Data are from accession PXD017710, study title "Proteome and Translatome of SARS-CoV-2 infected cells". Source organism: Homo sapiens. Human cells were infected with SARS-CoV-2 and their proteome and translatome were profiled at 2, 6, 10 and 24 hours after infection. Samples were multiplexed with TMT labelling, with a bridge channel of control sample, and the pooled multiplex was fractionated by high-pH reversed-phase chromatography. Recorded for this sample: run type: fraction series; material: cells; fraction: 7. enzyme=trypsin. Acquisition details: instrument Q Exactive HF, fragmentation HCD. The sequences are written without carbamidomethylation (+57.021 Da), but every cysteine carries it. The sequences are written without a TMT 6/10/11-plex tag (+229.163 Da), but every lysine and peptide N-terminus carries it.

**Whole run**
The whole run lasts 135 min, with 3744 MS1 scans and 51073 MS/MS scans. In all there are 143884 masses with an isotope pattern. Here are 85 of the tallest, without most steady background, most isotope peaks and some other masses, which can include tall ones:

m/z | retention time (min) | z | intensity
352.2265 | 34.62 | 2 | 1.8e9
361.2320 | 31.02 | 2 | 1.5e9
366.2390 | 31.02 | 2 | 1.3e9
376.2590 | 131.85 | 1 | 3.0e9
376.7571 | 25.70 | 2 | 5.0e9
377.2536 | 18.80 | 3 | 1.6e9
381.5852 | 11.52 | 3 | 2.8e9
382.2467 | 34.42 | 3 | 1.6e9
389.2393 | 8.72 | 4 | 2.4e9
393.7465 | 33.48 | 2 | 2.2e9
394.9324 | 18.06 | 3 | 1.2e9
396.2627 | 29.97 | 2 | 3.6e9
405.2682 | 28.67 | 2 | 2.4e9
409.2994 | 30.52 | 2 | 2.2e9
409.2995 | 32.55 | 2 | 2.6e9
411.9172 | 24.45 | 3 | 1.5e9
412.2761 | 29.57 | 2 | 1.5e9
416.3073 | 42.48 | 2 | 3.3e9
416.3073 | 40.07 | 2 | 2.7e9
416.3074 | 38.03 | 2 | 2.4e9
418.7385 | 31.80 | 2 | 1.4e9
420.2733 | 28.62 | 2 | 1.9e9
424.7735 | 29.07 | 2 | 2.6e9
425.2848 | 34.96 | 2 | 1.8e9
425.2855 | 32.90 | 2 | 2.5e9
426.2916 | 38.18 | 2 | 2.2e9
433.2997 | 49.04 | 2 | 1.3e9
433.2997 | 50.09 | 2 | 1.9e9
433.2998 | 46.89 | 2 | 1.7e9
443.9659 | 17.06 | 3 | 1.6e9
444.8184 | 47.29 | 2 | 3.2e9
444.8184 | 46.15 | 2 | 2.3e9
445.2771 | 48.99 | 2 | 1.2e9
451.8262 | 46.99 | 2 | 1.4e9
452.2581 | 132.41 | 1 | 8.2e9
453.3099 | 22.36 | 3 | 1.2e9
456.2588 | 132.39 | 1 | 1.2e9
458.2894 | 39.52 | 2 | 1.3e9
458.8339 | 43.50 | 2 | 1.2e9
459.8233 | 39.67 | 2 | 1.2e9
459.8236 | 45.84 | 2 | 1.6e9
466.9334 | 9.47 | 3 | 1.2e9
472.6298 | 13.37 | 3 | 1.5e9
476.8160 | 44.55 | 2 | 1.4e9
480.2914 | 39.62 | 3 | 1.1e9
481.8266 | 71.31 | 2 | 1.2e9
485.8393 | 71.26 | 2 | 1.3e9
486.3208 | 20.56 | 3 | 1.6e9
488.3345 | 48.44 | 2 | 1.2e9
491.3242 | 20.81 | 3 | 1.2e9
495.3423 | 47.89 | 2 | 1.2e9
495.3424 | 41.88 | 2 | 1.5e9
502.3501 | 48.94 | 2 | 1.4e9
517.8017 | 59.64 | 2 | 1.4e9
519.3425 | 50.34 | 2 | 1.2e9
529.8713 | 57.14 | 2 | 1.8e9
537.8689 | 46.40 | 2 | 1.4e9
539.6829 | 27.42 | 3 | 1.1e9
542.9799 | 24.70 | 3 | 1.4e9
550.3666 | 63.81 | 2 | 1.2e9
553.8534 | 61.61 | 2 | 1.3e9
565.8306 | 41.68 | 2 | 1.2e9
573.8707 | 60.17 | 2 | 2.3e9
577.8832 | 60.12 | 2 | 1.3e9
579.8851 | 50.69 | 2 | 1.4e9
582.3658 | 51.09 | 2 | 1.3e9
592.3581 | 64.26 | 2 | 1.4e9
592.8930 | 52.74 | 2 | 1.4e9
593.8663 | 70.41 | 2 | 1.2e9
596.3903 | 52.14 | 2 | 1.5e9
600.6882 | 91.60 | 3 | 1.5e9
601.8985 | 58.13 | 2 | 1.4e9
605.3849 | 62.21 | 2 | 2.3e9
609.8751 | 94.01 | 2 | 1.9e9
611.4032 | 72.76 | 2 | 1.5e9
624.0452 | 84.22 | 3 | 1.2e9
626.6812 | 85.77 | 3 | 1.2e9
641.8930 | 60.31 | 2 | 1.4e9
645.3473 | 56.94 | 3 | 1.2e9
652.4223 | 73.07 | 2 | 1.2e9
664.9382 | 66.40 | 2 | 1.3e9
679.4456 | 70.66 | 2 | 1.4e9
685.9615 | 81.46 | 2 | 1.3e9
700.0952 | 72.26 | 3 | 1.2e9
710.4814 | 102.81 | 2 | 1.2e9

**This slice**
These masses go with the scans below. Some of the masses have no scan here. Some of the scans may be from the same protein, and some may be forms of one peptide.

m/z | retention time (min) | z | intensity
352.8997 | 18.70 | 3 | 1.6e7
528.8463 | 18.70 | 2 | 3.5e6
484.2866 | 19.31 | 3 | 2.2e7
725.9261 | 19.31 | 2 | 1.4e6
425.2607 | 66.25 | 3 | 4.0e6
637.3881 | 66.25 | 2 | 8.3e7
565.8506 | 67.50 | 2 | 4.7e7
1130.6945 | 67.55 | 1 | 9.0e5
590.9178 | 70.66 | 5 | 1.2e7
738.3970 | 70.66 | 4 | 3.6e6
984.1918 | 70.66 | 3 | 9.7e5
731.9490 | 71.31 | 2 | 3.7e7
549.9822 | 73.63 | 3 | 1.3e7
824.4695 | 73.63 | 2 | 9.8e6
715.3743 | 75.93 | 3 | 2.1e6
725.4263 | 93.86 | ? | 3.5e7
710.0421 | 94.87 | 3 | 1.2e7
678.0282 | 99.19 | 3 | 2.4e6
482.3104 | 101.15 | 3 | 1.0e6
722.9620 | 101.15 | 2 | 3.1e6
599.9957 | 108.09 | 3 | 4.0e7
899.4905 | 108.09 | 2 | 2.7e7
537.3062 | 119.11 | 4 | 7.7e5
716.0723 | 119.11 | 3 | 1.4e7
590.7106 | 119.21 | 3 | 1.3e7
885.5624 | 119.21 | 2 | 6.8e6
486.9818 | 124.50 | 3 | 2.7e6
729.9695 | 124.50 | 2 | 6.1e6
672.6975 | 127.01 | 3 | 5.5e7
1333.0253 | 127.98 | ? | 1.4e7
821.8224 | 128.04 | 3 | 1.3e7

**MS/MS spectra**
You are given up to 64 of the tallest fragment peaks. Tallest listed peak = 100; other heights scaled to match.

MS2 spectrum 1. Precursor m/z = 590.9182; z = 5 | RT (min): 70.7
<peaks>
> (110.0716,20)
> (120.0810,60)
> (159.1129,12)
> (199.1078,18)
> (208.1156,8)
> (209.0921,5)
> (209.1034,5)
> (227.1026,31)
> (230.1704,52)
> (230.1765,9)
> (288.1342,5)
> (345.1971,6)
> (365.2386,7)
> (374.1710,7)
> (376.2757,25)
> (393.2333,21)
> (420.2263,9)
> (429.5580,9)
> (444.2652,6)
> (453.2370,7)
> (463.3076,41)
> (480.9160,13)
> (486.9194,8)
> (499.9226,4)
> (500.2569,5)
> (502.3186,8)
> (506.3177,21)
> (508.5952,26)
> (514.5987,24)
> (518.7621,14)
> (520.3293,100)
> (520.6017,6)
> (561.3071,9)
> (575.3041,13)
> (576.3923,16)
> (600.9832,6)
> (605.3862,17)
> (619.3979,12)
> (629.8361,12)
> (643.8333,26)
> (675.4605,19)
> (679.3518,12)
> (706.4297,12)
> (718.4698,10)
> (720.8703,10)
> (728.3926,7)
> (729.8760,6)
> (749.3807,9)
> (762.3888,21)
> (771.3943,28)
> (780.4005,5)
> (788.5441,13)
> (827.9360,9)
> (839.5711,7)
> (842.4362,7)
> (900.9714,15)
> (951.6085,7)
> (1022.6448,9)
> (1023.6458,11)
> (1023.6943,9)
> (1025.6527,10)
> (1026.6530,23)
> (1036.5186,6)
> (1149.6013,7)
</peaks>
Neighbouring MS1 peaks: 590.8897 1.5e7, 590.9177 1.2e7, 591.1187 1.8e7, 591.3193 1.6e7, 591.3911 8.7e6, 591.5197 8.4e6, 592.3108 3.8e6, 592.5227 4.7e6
Peak assignments: 110.0716 is immonium H | 120.0810 is immonium F | 199.1078 is internal-PE-CO | 209.0921 is internal-PE-H2O | 209.1034 is internal-HA | 227.1026 is internal-PE | 230.1704 is intact tag | 345.1971 is b1+ | 374.1710 is internal-PEF | 376.2757 is y1+ | 429.5580 is b9+++ | 444.2652 is b2+ | 453.2370 is b10+++ | 463.3076 is y2+ | 486.9194 is b11+++ | 502.3186 is y3-H2O+ | 518.7621 is b7++ | 520.3293 is y3+ | 520.6017 is b12+++ | 575.3041 is b8++ | 600.9832 is b14+++ | 619.3979 is y4+ | 643.8333 is b9++ | 679.3518 is b10++ | 706.4297 is y5+ | 720.8703 is b11-H2O++ | 728.3926 is b4+ | 729.8760 is b11++ | 771.3943 is b12-H2O++ | 780.4005 is b12++ | 827.9360 is b13-H2O++ | 842.4362 is b5+ | 900.9714 is b14++ | 1036.5186 is b7+ | 1149.6013 is b8+
Top candidate: DVFHNHGIHATTIQPEFASVGSK (prob. 99%)
Source protein: Proton-coupled zinc antiporter SLC30A1 (SLC30A1, Q9Y6M5)

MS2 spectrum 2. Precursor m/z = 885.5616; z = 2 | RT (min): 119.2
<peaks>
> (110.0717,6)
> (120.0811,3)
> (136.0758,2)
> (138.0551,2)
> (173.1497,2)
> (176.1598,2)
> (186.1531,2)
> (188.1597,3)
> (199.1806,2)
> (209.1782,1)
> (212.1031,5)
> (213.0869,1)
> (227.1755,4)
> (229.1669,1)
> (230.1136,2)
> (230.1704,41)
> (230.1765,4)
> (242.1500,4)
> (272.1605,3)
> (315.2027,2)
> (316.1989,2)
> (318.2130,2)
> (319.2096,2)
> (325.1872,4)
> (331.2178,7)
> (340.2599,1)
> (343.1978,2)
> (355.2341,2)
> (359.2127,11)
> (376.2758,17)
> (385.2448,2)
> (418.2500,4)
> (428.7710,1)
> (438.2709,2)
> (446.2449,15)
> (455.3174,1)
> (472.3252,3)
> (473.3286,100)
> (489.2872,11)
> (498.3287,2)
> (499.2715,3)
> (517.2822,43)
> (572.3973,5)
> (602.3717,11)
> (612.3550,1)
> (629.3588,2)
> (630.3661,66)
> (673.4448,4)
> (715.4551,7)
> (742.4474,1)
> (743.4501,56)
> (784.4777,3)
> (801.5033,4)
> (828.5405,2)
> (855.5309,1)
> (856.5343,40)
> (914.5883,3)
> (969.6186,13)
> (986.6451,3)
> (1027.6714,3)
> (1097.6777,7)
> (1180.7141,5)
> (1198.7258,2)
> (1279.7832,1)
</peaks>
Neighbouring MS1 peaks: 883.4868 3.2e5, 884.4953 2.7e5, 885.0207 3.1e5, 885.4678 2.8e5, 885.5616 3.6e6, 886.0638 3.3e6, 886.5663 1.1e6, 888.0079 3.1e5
Peak assignments: 199.1806 is internal-LI-CO | 212.1031 is internal-QT-H2O | 227.1755 is internal-LI | 230.1136 is internal-QT | 230.1704 is intact tag | 242.1500 is internal-LQ | 272.1605 is internal-SAL | 325.1872 is internal-LQT-H2O | 331.2178 is a1+ | 340.2599 is internal-LIL | 343.1978 is internal-LQT | 355.2341 is internal-LLQ | 359.2127 is b1+ | 376.2758 is y1+ | 385.2448 is internal-SALI | 418.2500 is a2+ | 446.2449 is b2+ | 455.3174 is y2-H2O+ | 473.3286 is y2+ | 489.2872 is a3+ | 499.2715 is b3-H2O+ | 517.2822 is b3+ | 572.3973 is y3+ | 602.3717 is a4+ | 612.3550 is b4-H2O+ | 630.3661 is b4+ | 673.4448 is y4+ | 715.4551 is a5+ | 743.4501 is b5+ | 784.4777 is y5-NH3+ | 801.5033 is y5+ | 828.5405 is a6+ | 856.5343 is b6+ | 914.5883 is y6+ | 969.6186 is b7+ | 1027.6714 is y7+ | 1097.6777 is b8+ | 1180.7141 is b9-H2O+ | 1198.7258 is b9+ | 1279.7832 is b10-H2O+
Top candidate: ESALILLQTVPK (prob. 99%)
Source protein: Proton-coupled zinc antiporter SLC30A1 (SLC30A1, Q9Y6M5)

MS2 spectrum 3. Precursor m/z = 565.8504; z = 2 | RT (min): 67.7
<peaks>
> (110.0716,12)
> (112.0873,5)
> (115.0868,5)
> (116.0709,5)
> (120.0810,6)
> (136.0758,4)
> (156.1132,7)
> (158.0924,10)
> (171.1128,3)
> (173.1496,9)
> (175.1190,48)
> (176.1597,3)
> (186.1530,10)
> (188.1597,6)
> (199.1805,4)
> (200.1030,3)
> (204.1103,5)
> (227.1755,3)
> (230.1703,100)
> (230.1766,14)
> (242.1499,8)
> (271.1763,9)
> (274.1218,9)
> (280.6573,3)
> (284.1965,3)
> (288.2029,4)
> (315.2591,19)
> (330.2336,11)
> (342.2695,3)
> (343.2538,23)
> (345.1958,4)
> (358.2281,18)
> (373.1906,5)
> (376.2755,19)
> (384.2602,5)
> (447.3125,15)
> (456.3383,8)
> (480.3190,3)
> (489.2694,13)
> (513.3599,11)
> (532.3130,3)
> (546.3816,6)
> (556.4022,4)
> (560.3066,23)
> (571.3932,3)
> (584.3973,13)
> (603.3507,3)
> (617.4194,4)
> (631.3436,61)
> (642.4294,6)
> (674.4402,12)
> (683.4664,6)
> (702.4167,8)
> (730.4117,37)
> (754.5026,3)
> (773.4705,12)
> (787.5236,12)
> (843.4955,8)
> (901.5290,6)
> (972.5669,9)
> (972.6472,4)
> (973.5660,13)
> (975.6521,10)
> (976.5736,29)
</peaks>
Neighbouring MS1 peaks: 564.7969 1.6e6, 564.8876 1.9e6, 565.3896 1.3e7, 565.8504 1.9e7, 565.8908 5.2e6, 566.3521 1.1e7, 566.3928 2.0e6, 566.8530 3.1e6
Peak assignments: 112.0873 is immonium R-NH3 | 158.0924 is y1-NH3+ | 175.1190 is y1+ | 230.1703 is intact tag | 242.1499 is internal-AAV | 271.1763 is y2-NH3+ | 274.1218 is internal-MAA | 284.1965 is internal-AVL | 288.2029 is y2+ | 330.2336 is a1+ | 358.2281 is b1+ | 373.1906 is internal-MAAV | 384.2602 is y3-NH3+ | 489.2694 is b2+ | 532.3130 is a3+ | 560.3066 is b3+ | 571.3932 is y5+ | 603.3507 is a4+ | 631.3436 is b4+ | 642.4294 is y6+ | 702.4167 is a5+ | 730.4117 is b5+ | 773.4705 is y7+ | 843.4955 is b6+
Top candidate: QMAAVLLR (prob. 99%)
Source protein: Importin-5 (IPO5, O00410)
Another precursor seems to contribute: ILGAVAK, 2+, precursor 565.39. Ions: 376.2755 is y1+ | 447.3125 is y2+ | 456.3383 is b2+ | 513.3599 is b3+ | 546.3816 is y3+ | 584.3973 is b4+ | 617.4194 is y4+ | 674.4402 is y5+ | 683.4664 is b5+ | 754.5026 is b6+ | 787.5236 is y6+

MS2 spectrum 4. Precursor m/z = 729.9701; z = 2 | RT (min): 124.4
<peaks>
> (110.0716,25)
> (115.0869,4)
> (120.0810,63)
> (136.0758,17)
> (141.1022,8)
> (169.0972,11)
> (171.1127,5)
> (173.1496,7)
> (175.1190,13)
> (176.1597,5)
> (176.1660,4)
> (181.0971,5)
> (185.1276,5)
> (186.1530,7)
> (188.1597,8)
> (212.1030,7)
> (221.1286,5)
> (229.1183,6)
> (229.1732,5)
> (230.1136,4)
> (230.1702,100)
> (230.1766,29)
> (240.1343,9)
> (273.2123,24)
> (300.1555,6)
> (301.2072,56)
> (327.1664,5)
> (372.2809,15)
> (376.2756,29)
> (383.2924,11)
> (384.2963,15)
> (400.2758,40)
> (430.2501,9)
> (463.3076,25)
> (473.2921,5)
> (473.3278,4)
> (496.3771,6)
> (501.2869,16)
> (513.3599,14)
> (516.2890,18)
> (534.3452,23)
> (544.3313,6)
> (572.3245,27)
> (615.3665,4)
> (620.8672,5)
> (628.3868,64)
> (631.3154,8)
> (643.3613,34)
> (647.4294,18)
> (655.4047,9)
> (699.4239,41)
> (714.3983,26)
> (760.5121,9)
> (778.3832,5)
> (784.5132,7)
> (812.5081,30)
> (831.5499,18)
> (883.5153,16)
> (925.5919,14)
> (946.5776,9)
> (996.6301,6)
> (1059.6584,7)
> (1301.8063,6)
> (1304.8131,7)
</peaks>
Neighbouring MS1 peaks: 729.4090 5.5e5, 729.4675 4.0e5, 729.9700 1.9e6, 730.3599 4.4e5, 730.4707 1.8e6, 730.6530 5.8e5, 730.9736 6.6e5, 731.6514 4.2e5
Peak assignments: 185.1276 is internal-AL | 229.1183 is internal-LD | 230.1702 is intact tag | 273.2123 is a1+ | 300.1555 is internal-LDA | 301.2072 is b1+ | 372.2809 is a2+ | 376.2756 is y1+ | 400.2758 is b2+ | 463.3076 is y2+ | 513.3599 is b3+ | 534.3452 is y3+ | 628.3868 is b4+ | 647.4294 is y4+ | 699.4239 is b5+ | 760.5121 is y5+ | 784.5132 is a6+ | 812.5081 is b6+ | 831.5499 is y6+ | 925.5919 is b7+ | 946.5776 is y7+ | 996.6301 is b8+ | 1059.6584 is y8+
Top candidate: AVLDALLASK (prob. 99%)
Source protein: Microtubule-associated protein 1S (MAP1S, Q66K74)

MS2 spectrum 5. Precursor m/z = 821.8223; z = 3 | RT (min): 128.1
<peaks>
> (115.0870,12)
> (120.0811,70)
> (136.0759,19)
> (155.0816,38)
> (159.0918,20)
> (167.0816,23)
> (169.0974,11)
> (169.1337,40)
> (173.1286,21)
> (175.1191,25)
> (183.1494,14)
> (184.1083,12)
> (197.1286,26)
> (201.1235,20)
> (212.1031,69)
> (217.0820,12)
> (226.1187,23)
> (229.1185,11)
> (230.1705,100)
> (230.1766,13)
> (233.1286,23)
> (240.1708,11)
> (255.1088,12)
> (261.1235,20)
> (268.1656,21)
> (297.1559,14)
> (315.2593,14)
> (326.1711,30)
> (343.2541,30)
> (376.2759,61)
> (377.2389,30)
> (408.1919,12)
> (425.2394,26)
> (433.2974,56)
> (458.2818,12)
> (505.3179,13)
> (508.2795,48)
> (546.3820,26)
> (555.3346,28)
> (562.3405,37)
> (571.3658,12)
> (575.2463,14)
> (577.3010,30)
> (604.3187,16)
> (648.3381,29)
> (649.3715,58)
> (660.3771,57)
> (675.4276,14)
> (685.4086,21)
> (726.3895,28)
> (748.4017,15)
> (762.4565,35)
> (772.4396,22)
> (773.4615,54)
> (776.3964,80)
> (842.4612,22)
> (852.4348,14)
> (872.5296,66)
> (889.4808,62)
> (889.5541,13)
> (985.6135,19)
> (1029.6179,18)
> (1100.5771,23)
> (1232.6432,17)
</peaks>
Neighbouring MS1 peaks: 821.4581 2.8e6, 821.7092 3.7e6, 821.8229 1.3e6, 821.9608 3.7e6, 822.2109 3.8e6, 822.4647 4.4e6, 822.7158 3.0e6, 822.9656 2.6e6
Peak assignments: 120.0811 is immonium F | 230.1705 is intact tag | 376.2759 is y1+ | 433.2974 is y2+ | 546.3820 is y3+ | 660.3771 is b4+ | 675.4276 is y4+ | 773.4615 is b5+ | 872.5296 is b6+ | 889.5541 is y6+ | 985.6135 is b7+
Top candidate: TITDIVLNGTAFVTLEIGK (prob. 98%)
Source protein: 2,4-dienoyl-CoA reductase [(3E)-enoyl-CoA-producing], mitochondrial (DECR1, Q16698)

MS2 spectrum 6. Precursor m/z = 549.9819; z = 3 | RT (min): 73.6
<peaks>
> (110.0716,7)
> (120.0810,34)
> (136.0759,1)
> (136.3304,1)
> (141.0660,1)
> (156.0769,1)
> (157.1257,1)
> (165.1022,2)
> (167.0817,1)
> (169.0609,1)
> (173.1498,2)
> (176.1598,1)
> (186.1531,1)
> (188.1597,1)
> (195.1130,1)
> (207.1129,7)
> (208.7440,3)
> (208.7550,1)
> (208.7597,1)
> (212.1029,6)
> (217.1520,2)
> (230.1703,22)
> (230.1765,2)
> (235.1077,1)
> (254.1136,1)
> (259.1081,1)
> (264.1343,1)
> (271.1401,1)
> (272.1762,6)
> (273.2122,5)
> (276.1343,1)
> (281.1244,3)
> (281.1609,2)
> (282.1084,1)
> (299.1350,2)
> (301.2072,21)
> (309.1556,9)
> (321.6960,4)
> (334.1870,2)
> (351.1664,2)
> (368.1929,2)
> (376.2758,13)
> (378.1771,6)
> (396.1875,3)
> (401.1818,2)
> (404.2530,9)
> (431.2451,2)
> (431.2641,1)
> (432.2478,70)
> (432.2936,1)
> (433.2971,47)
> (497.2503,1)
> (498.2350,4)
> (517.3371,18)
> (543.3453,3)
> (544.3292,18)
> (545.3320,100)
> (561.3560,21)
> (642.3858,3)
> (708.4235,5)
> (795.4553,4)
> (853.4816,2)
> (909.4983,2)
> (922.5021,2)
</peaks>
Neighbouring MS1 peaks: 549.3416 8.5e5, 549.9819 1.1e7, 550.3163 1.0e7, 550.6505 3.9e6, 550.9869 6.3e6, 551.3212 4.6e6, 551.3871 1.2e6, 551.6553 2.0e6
Peak assignments: 120.0810 is immonium F | 195.1130 is internal-PP | 207.1129 is internal-SF-CO | 212.1029 is internal-PN | 217.1520 is y2++ | 230.1703 is intact tag | 235.1077 is internal-SF | 273.2122 is a1+ | 276.1343 is internal-FQ | 281.1244 is internal-PNS-H2O | 299.1350 is internal-PNS | 301.2072 is b1+ | 309.1556 is internal-PPN | 376.2758 is y1+ | 396.1875 is internal-PPNS | 404.2530 is a2+ | 432.2478 is b2+ | 433.2971 is y2+ | 517.3371 is a3+ | 543.3453 is y3-H2O+ | 544.3292 is y3-NH3+ | 545.3320 is b3+ | 561.3560 is y3+ | 642.3858 is b4+ | 708.4235 is y4+ | 795.4553 is y5+ | 853.4816 is b6+ | 909.4983 is y6+ | 922.5021 is b7-H2O+
Top candidate: AMLPPNSFQGK (prob. 99%)
Source protein: 2,4-dienoyl-CoA reductase [(3E)-enoyl-CoA-producing], mitochondrial (DECR1, Q16698)

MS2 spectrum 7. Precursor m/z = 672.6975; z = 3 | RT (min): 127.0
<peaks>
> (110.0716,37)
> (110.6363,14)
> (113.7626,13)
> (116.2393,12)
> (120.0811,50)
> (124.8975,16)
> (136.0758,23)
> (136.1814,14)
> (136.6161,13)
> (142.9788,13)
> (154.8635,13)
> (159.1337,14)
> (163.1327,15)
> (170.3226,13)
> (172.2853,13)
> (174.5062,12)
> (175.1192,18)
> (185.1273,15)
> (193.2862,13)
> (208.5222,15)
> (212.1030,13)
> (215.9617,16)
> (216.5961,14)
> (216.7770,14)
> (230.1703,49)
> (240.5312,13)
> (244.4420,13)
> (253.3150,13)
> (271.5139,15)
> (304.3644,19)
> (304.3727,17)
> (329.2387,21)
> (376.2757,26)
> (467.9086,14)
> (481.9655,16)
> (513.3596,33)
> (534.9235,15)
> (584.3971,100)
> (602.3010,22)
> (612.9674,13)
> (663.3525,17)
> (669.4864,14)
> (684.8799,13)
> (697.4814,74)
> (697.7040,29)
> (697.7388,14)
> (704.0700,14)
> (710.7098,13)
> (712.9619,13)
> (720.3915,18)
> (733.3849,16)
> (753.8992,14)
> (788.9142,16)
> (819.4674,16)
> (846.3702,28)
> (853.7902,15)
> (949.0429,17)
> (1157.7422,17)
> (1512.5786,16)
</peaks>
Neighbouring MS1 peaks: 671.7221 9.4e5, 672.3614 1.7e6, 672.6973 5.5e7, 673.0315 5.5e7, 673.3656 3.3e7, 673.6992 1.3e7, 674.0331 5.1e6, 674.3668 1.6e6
Peak assignments: 175.1192 is y1+ | 230.1703 is intact tag | 329.2387 is b1+ | 513.3596 is b3+ | 584.3971 is b4+ | 602.3010 is y5+ | 669.4864 is a5+ | 697.4814 is b5+ | 846.3702 is y7+
Top candidate: VIAALLQTMEDQGNQR (prob. 90%)
Source protein: Importin-5 (IPO5, O00410)

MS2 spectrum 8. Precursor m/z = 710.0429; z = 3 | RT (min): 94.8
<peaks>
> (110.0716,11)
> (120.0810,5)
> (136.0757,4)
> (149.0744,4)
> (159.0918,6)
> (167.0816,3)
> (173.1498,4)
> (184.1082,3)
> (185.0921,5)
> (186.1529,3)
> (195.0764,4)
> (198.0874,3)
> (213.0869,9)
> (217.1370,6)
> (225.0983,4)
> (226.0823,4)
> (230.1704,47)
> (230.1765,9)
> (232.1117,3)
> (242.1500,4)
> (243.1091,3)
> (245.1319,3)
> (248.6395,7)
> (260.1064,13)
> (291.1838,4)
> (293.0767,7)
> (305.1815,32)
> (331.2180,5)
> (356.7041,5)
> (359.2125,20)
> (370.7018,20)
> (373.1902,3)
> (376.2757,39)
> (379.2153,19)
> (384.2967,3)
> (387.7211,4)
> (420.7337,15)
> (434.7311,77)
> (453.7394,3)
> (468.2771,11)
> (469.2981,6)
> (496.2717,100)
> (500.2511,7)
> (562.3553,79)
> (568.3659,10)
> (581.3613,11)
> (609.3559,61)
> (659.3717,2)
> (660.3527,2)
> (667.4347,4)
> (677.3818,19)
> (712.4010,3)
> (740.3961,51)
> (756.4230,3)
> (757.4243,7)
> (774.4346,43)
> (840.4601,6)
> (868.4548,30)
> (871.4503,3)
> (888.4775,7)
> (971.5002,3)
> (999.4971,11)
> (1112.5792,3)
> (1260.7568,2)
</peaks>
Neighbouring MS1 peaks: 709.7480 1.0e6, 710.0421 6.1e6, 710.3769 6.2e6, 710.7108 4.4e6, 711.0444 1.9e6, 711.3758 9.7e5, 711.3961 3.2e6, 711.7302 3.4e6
Peak assignments: 110.0716 is immonium H | 159.0918 is immonium W | 185.0921 is internal-PD-CO | 213.0869 is internal-PD | 217.1370 is internal-IM-CO | 230.1704 is intact tag | 232.1117 is internal-MQ-CO | 242.1500 is internal-LQ | 243.1091 is internal-QN | 245.1319 is internal-IM | 248.6395 is b2++ | 260.1064 is internal-MQ | 305.1815 is b3++ | 331.2180 is a1+ | 359.2125 is b1+ | 370.7018 is b4++ | 373.1902 is internal-IMQ | 376.2757 is y1+ | 387.7211 is y4++ | 434.7311 is b5++ | 468.2771 is a2+ | 496.2717 is b2+ | 500.2511 is b6++ | 562.3553 is y2+ | 581.3613 is a3+ | 609.3559 is b3+ | 659.3717 is y3-H2O+ | 660.3527 is y3-NH3+ | 677.3818 is y3+ | 712.4010 is a4+ | 740.3961 is b4+ | 756.4230 is y4-H2O+ | 774.4346 is y4+ | 840.4601 is a5+ | 868.4548 is b5+ | 871.4503 is y5-NH3+ | 888.4775 is y5+ | 971.5002 is a6+ | 999.4971 is b6+ | 1112.5792 is b7+
Top candidate: EHIMQMLQNPDWK (prob. 99%)
Source protein: Importin-5 (IPO5, O00410)

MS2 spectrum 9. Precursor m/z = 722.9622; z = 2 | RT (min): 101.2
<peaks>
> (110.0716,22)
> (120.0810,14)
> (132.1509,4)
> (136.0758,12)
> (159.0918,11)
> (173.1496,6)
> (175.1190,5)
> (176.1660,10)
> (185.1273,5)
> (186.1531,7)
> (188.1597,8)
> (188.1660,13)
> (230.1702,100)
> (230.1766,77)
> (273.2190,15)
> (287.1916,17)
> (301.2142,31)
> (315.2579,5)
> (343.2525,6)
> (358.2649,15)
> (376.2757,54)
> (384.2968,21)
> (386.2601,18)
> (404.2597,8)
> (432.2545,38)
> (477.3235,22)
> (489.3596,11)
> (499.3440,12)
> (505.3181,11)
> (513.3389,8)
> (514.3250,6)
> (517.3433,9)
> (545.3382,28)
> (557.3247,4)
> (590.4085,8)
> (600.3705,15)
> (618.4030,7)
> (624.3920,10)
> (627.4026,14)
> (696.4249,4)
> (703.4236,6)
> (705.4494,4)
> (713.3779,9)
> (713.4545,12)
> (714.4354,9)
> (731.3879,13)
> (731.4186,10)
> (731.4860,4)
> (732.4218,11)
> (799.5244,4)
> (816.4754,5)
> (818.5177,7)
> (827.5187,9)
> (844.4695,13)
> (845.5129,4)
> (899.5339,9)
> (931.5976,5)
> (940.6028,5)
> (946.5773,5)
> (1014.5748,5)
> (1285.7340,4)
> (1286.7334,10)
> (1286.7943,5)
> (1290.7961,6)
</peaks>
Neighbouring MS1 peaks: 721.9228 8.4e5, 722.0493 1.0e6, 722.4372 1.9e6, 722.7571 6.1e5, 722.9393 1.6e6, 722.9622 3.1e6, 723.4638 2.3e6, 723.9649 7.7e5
Peak assignments: 230.1702 is intact tag | 287.1916 is b1+ | 358.2649 is a2+ | 376.2757 is y1+ | 386.2601 is b2+ | 499.3440 is b3+ | 505.3181 is y2+ | 618.4030 is y3+ | 627.4026 is b4+ | 696.4249 is b5-H2O+ | 714.4354 is b5+ | 731.4860 is y4+ | 799.5244 is a6+ | 818.5177 is y5+ | 827.5187 is b6+ | 940.6028 is b7+ | 946.5773 is y6+
Top candidate: GVLQSLIEK (prob. 99%)
Source protein: Protein strawberry notch homolog 1 (SBNO1, A3KN83)

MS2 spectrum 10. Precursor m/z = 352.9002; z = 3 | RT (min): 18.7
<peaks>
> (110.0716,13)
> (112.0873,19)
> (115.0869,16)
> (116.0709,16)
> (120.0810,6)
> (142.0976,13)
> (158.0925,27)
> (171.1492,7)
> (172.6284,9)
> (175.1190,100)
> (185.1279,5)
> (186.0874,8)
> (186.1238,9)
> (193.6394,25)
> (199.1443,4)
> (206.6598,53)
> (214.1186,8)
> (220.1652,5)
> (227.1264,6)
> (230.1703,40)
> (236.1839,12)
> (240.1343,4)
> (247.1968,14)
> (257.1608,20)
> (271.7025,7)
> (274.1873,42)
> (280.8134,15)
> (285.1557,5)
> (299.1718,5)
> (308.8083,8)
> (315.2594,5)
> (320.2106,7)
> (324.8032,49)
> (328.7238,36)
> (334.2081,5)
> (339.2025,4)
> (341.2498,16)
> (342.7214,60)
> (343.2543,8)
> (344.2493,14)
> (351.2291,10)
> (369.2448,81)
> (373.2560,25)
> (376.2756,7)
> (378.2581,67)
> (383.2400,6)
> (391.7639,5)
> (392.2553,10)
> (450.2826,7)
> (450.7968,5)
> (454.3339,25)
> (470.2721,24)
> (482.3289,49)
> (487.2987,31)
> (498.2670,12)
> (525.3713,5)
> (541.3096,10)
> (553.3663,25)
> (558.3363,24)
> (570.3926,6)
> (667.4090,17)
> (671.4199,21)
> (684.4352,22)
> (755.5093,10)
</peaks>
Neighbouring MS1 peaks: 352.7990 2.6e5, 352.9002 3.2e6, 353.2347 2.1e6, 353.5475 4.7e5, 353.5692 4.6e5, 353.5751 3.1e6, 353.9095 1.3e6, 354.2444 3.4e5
Peak assignments: 112.0873 is immonium R-NH3 | 158.0925 is y1-NH3+ | 171.1492 is internal-VV-CO | 175.1190 is y1+ | 185.1279 is internal-LA | 186.0874 is internal-AN | 186.1238 is internal-NV-CO | 193.6394 is b1++ | 199.1443 is internal-VV | 214.1186 is internal-NV | 230.1703 is intact tag | 257.1608 is y2-NH3+ | 274.1873 is y2+ | 285.1557 is internal-ANV | 299.1718 is internal-LAN | 334.2081 is b4-NH3++ | 342.7214 is b4++ | 373.2560 is y3+ | 392.2553 is b5++ | 470.2721 is y4-NH3+ | 482.3289 is b2-NH3+ | 487.2987 is y4+ | 541.3096 is y5-NH3+ | 553.3663 is b3-NH3+ | 558.3363 is y5+ | 570.3926 is b3+ | 667.4090 is b4-NH3+ | 671.4199 is y6+ | 684.4352 is b4+
Top candidate: RLANVVR (prob. 99%)
Source protein: Importin-5 (IPO5, O00410) (or a close relative)

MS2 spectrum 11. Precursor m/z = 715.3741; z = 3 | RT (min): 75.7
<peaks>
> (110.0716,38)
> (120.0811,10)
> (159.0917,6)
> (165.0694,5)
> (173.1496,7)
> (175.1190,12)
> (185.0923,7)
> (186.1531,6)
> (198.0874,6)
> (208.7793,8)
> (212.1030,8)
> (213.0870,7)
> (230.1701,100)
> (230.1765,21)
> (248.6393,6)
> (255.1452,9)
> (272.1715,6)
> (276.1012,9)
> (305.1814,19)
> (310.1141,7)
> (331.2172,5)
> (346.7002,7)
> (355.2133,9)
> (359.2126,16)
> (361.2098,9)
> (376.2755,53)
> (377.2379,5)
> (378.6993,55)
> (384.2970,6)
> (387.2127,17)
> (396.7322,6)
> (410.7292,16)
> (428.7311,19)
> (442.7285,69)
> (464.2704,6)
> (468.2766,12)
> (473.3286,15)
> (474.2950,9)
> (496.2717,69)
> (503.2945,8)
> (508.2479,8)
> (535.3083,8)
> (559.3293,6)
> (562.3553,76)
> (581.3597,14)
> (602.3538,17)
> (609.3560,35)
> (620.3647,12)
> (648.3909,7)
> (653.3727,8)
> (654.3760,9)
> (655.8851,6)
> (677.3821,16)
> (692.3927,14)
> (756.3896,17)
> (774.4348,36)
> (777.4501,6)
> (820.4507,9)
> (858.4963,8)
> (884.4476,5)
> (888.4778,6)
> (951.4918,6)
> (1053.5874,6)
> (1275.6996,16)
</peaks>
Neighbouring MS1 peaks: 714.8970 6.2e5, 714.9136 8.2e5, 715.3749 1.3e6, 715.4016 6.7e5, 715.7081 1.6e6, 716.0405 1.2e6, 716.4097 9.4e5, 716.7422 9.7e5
Relative to scan 8, the neutral mass is about 15.99 Da heavier. Recurring here: scan 8's b2++, b3+, b3++, y1+, y2+, y3+, y4+ and y5+. Shifted by that mass, divided by the ion's charge: that scan's b4+ to 756.3896, b4++ to 378.6993, b5+ to 884.4476, b5++ to 442.7285, b6++ to 508.2479.
Peak assignments: 110.0716 is immonium H | 159.0917 is immonium W | 185.0923 is internal-PD-CO | 212.1030 is internal-NP | 213.0870 is internal-PD | 230.1701 is intact tag | 248.6393 is b2++ | 276.1012 is internal-M[Oxidation]Q | 305.1814 is b3++ | 331.2172 is a1+ | 359.2126 is b1+ | 376.2755 is y1+ | 378.6993 is b4++ | 442.7285 is b5++ | 468.2766 is a2+ | 496.2717 is b2+ | 508.2479 is b6++ | 562.3553 is y2+ | 581.3597 is a3+ | 609.3560 is b3+ | 677.3821 is y3+ | 692.3927 is b4-CH4SO+ | 756.3896 is b4+ | 774.4348 is y4+ | 820.4507 is b5-CH4SO+ | 884.4476 is b5+ | 888.4778 is y5+ | 951.4918 is b6-CH4SO+
Top candidate: EHIM[Oxidation]QMLQNPDWK (prob. 99%)
Source protein: Importin-5 (IPO5, O00410)

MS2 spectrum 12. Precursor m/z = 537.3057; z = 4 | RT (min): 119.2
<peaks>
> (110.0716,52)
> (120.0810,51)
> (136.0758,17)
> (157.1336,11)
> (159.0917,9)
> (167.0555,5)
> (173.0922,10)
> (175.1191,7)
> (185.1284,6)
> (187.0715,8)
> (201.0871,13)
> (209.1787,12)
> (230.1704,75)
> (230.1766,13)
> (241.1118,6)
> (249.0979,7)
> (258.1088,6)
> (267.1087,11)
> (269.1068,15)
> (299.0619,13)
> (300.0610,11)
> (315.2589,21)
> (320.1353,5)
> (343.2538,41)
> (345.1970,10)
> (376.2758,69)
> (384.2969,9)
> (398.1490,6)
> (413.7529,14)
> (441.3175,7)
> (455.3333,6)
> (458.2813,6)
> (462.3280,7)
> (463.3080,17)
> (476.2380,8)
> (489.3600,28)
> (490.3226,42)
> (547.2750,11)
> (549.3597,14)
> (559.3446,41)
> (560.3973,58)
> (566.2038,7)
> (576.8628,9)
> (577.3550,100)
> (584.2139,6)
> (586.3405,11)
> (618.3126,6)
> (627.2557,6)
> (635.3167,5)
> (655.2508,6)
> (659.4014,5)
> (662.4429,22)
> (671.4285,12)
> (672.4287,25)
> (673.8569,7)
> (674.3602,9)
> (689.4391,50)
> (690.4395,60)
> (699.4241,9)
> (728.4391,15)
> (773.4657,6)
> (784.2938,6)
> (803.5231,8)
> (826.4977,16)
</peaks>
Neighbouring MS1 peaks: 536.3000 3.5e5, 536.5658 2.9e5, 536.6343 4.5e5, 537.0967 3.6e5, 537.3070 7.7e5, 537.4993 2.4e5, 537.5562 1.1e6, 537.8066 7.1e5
Peak assignments: 110.0716 is immonium H | 120.0810 is immonium F | 157.1336 is internal-IA-CO | 173.0922 is internal-AE-CO | 185.1284 is internal-IA | 187.0715 is internal-EG | 201.0871 is internal-AE | 230.1704 is intact tag | 241.1118 is internal-MH-CO | 249.0979 is internal-HE-H2O | 258.1088 is internal-AEG | 267.1087 is internal-HE | 269.1068 is internal-MH | 315.2589 is a1+ | 343.2538 is b1+ | 376.2758 is y1+ | 398.1490 is internal-EMH | 413.7529 is y5++ | 462.3280 is a2+ | 489.3600 is y2+ | 490.3226 is b2+ | 549.3597 is a3+ | 559.3446 is b3-H2O+ | 560.3973 is y3+ | 577.3550 is b3+ | 662.4429 is a4+ | 671.4285 is y4-H2O+ | 672.4287 is b4-H2O+ | 689.4391 is y4+ | 690.4395 is b4+ | 803.5231 is b5+ | 826.4977 is y5+
Top candidate: IFSIIAEGEMHEAIK (prob. 99%)
Source protein: Importin-5 (IPO5, O00410)

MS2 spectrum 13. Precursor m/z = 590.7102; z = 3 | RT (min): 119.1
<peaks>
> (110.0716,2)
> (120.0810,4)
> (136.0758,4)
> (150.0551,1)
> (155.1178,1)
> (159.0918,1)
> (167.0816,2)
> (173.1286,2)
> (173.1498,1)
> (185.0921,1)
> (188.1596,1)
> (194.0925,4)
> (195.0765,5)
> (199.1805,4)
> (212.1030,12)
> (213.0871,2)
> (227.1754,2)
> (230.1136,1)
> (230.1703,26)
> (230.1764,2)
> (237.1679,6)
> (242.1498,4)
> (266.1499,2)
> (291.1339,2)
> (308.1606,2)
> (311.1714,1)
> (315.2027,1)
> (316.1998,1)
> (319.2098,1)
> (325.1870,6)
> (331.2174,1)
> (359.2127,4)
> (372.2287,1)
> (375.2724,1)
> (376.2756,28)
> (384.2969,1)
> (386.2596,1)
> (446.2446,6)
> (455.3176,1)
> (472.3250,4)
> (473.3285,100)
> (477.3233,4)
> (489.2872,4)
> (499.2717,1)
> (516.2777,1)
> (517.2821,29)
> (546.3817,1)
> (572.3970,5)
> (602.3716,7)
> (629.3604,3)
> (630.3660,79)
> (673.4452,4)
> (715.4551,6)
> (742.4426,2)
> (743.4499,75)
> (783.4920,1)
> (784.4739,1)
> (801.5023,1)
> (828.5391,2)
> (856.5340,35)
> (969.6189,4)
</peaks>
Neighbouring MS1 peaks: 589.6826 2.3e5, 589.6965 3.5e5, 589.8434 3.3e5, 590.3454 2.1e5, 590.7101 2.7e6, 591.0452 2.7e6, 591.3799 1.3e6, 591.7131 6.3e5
The same neutral mass as scan 2, at another charge and at about the same time. Recurring here: scan 2's b5+, b6+, b7+, y1+, y2+, y3+, y4+ and y5+.
Peak assignments: 199.1805 is internal-LI-CO | 212.1030 is internal-QT-H2O | 227.1754 is internal-LI | 230.1136 is internal-QT | 230.1703 is intact tag | 237.1679 is y2++ | 242.1498 is internal-LQ | 331.2174 is a1+ | 359.2127 is b1+ | 376.2756 is y1+ | 446.2446 is b2+ | 455.3176 is y2-H2O+ | 473.3285 is y2+ | 489.2872 is a3+ | 499.2717 is b3-H2O+ | 517.2821 is b3+ | 572.3970 is y3+ | 602.3716 is a4+ | 630.3660 is b4+ | 673.4452 is y4+ | 715.4551 is a5+ | 743.4499 is b5+ | 783.4920 is y5-H2O+ | 784.4739 is y5-NH3+ | 801.5023 is y5+ | 828.5391 is a6+ | 856.5340 is b6+ | 969.6189 is b7+
Top candidate: ESALILLQTVPK (prob. 99%)
Source protein: Proton-coupled zinc antiporter SLC30A1 (SLC30A1, Q9Y6M5)

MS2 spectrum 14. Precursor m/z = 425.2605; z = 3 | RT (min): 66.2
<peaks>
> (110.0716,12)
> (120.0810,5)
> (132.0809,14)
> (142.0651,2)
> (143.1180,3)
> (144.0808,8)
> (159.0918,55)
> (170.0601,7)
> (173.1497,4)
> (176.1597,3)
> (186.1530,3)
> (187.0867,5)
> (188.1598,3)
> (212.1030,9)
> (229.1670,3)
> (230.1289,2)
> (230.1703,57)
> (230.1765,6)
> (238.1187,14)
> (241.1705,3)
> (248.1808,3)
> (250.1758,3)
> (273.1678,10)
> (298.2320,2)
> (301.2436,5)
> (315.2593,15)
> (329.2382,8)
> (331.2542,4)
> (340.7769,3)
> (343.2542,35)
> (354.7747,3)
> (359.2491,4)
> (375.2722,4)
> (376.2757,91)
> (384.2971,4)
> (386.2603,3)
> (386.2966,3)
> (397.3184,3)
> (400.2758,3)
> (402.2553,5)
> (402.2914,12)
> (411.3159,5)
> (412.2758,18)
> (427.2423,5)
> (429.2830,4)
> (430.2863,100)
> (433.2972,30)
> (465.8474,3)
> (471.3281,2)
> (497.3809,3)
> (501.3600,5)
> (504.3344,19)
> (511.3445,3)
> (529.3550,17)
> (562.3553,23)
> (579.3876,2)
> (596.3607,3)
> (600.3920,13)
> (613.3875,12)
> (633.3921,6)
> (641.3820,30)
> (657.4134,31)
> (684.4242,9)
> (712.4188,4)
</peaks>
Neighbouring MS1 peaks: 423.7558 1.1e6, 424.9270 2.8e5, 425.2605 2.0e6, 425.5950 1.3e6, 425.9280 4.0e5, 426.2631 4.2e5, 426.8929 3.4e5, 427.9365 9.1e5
Peak assignments: 159.0918 is immonium W | 212.1030 is internal-PN | 230.1703 is intact tag | 273.1678 is y2-NH3++ | 315.2593 is a1+ | 343.2542 is b1+ | 359.2491 is y1-NH3+ | 376.2757 is y1+ | 402.2914 is a2+ | 412.2758 is b2-H2O+ | 430.2863 is b2+ | 562.3553 is y2+ | 613.3875 is a4+ | 633.3921 is y3+ | 641.3820 is b4+ | 684.4242 is a5+ | 712.4188 is b5+
Top candidate: LSPNAWK (prob. 98%)
Source protein: 2,4-dienoyl-CoA reductase [(3E)-enoyl-CoA-producing], mitochondrial (DECR1, Q16698)
Another precursor seems to contribute: VTVAGLAGK, 3+, precursor 425.28. Ions: 433.2972 is y2+ | 504.3344 is y3+ | 529.3550 is b3+ | 600.3920 is b4+ | 657.4134 is b5+

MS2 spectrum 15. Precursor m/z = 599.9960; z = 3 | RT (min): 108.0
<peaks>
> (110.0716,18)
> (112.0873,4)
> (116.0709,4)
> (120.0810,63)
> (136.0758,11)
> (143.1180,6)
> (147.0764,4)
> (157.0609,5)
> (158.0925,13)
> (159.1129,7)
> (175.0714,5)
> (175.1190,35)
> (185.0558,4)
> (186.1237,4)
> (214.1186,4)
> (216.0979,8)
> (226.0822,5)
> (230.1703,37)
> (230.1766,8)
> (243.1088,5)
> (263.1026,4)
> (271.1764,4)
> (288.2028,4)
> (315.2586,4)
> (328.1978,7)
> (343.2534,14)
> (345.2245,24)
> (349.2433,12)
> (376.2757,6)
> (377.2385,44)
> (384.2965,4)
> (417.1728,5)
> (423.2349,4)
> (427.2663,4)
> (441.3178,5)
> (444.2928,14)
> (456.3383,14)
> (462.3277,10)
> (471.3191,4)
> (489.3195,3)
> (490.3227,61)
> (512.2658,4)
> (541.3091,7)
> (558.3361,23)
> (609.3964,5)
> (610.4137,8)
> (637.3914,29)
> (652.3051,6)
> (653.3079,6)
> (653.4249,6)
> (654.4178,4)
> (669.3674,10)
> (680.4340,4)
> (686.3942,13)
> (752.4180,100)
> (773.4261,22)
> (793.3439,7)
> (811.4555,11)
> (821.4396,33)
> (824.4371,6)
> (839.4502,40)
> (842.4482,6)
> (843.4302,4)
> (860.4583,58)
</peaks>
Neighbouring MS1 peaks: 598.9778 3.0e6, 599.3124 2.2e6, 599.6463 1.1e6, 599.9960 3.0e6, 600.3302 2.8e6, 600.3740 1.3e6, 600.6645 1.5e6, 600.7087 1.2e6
Peak assignments: 112.0873 is immonium R-NH3 | 120.0810 is immonium F | 147.0764 is internal-SS-CO | 157.0609 is internal-SS-H2O | 158.0925 is y1-NH3+ | 175.0714 is internal-SS | 175.1190 is y1+ | 186.1237 is internal-NV-CO | 214.1186 is internal-NV | 216.0979 is internal-SQ | 230.1703 is intact tag | 243.1088 is internal-QN | 263.1026 is internal-FD | 271.1764 is y2-NH3+ | 288.2028 is y2+ | 328.1978 is y3-NH3+ | 345.2245 is y3+ | 349.2433 is a1+ | 377.2385 is b1+ | 417.1728 is internal-SSQN | 427.2663 is y4-NH3+ | 444.2928 is y4+ | 462.3277 is a2+ | 490.3227 is b2+ | 541.3091 is y5-NH3+ | 558.3361 is y5+ | 609.3964 is a3+ | 637.3914 is b3+ | 669.3674 is y6-NH3+ | 686.3942 is y6+ | 752.4180 is b4+ | 773.4261 is y7+ | 811.4555 is a5+ | 821.4396 is b5-H2O+ | 839.4502 is b5+ | 842.4482 is y8-H2O+ | 843.4302 is y8-NH3+ | 860.4583 is y8+
Top candidate: FLFDSVSSQNVGLR (prob. 99%)
Source protein: Importin-5 (IPO5, O00410)

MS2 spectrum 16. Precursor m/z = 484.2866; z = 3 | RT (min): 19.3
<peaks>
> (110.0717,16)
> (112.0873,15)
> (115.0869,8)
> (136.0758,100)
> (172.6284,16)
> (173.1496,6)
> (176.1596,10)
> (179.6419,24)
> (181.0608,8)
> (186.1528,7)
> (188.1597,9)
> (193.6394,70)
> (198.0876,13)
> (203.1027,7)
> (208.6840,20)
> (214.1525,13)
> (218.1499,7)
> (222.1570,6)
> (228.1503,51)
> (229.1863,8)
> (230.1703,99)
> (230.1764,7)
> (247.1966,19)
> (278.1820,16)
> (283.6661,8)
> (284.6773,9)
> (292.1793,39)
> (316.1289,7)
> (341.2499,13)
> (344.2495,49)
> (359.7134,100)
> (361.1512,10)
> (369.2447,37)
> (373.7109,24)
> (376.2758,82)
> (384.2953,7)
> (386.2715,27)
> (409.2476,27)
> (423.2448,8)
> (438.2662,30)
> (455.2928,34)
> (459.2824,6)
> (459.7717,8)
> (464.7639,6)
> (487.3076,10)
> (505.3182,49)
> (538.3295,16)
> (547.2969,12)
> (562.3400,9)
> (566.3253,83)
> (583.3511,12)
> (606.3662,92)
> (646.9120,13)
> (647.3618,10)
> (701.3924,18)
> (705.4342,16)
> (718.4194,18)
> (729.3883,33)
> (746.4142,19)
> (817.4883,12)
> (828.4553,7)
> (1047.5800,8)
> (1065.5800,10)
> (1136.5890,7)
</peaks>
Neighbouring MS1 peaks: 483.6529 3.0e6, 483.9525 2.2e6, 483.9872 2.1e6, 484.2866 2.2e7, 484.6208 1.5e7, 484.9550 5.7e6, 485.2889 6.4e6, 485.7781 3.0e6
Peak assignments: 112.0873 is immonium R-NH3 | 193.6394 is b1++ | 230.1703 is intact tag | 376.2758 is y1+ | 386.2715 is b1+ | 423.2448 is b5++ | 464.7639 is b6-H2O++ | 487.3076 is y2-H2O+ | 505.3182 is y2+ | 606.3662 is y3+ | 828.4553 is b5-NH3+ | 1047.5800 is y7-H2O+ | 1065.5800 is y7+
Top candidate: RQMSLTEK (prob. 90%)
Source protein: Disabled homolog 2-interacting protein (DAB2IP, Q5VWQ8)

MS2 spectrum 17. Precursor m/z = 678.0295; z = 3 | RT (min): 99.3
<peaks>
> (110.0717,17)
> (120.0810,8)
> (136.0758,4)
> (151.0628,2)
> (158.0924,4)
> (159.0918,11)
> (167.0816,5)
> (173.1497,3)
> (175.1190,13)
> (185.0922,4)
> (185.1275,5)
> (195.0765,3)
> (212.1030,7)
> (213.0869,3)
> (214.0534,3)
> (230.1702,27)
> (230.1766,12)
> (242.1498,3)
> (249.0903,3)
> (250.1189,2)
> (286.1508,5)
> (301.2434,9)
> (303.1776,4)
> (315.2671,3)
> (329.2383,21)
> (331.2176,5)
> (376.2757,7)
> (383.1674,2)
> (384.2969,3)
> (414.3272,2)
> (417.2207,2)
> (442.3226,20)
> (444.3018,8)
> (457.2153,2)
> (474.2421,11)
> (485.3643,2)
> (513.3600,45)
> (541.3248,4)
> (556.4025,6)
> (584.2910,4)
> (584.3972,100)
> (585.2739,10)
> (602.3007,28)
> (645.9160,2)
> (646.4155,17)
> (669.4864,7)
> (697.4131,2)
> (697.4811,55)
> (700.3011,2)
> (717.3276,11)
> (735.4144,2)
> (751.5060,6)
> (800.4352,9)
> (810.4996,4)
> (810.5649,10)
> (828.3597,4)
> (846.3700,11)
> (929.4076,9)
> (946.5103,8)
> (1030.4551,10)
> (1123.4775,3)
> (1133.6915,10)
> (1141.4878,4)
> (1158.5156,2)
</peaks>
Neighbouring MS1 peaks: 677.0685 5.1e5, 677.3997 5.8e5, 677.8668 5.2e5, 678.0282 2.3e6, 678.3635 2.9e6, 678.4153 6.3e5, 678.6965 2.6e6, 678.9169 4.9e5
Against scan 7, this peptide measures about 16.00 Da heavier. The peaks in common include scan 7's b1+, b3+, b4+, b5+, y1+, y5+ and y7+.
Peak assignments: 158.0924 is y1-NH3+ | 175.1190 is y1+ | 185.1275 is internal-IA | 230.1702 is intact tag | 242.1498 is internal-LQ | 249.0903 is internal-TM[Oxidation] | 286.1508 is y2-NH3+ | 301.2434 is a1+ | 303.1776 is y2+ | 329.2383 is b1+ | 414.3272 is a2+ | 417.2207 is y3+ | 442.3226 is b2+ | 457.2153 is y4-NH3+ | 474.2421 is y4+ | 485.3643 is a3+ | 513.3600 is b3+ | 556.4025 is a4+ | 584.3972 is b4+ | 585.2739 is y5-NH3+ | 602.3007 is y5+ | 669.4864 is a5+ | 697.4811 is b5+ | 700.3011 is y6-NH3+ | 717.3276 is y6+ | 810.5649 is b6+ | 828.3597 is y7-H2O+ | 846.3700 is y7+ | 929.4076 is y8-CH4SO+ | 1030.4551 is y9-CH4SO+ | 1158.5156 is y10-CH4SO+
Top candidate: VIAALLQTM[Oxidation]EDQGNQR (prob. 99%)
Source protein: Importin-5 (IPO5, O00410)

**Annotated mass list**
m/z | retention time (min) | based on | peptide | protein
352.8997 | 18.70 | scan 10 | RLANVVR | IPO5 (or a close relative)
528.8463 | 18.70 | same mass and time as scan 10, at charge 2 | RLANVVR | IPO5 (or a close relative)
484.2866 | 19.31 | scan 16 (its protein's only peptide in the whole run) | RQMSLTEK | DAB2IP (rests on one peptide)
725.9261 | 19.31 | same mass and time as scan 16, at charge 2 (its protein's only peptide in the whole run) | RQMSLTEK | DAB2IP (rests on one peptide)
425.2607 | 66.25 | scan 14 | LSPNAWK | DECR1
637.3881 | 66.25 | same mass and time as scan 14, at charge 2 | LSPNAWK | DECR1
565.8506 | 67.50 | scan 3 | QMAAVLLR | IPO5
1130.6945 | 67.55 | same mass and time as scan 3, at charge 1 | QMAAVLLR | IPO5
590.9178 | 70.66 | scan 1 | DVFHNHGIHATTIQPEFASVGSK | SLC30A1
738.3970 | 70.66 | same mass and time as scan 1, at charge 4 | DVFHNHGIHATTIQPEFASVGSK | SLC30A1
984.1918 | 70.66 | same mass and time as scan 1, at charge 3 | DVFHNHGIHATTIQPEFASVGSK | SLC30A1
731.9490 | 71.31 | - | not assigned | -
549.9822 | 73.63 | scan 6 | AMLPPNSFQGK | DECR1
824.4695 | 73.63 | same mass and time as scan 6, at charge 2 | AMLPPNSFQGK | DECR1
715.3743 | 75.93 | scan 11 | EHIM[Oxidation]QMLQNPDWK | IPO5
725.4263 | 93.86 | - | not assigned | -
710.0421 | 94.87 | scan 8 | EHIMQMLQNPDWK | IPO5
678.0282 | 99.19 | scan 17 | VIAALLQTM[Oxidation]EDQGNQR | IPO5
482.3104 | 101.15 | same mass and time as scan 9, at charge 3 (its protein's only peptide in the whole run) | GVLQSLIEK | SBNO1 (rests on one peptide)
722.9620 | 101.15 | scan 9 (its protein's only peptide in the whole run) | GVLQSLIEK | SBNO1 (rests on one peptide)
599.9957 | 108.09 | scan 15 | FLFDSVSSQNVGLR | IPO5
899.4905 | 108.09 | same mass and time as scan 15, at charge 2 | FLFDSVSSQNVGLR | IPO5
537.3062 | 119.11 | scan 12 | IFSIIAEGEMHEAIK | IPO5
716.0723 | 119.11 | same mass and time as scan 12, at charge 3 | IFSIIAEGEMHEAIK | IPO5
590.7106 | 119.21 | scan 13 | ESALILLQTVPK | SLC30A1
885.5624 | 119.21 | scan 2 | ESALILLQTVPK | SLC30A1
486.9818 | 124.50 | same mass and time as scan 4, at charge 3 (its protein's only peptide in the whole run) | AVLDALLASK | MAP1S (rests on one peptide)
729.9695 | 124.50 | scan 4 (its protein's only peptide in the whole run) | AVLDALLASK | MAP1S (rests on one peptide)
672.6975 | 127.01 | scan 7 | VIAALLQTMEDQGNQR | IPO5
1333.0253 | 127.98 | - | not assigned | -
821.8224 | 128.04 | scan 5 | TITDIVLNGTAFVTLEIGK | DECR1

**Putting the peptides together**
- Scans 1, 2 and 13: 2 peptides of Proton-coupled zinc antiporter SLC30A1 (SLC30A1, Q9Y6M5). These scans cover residues 338-349 and 405-427 of its 507 residues.
- Scans 3, 7, 8, 10, 11, 12, 15 and 17: 6 peptides of Importin-5 (IPO5, O00410). These scans cover residues 60-67, 135-148, 361-373, 442-457, 1038-1052 and 1060-1066 of its 1097 residues. 1 of the peptides could also come from a close relative.
- Scans 5, 6 and 14: 3 peptides of 2,4-dienoyl-CoA reductase [(3E)-enoyl-CoA-producing], mitochondrial (DECR1, Q16698). These scans cover residues 50-60 and 156-181 of its 335 residues.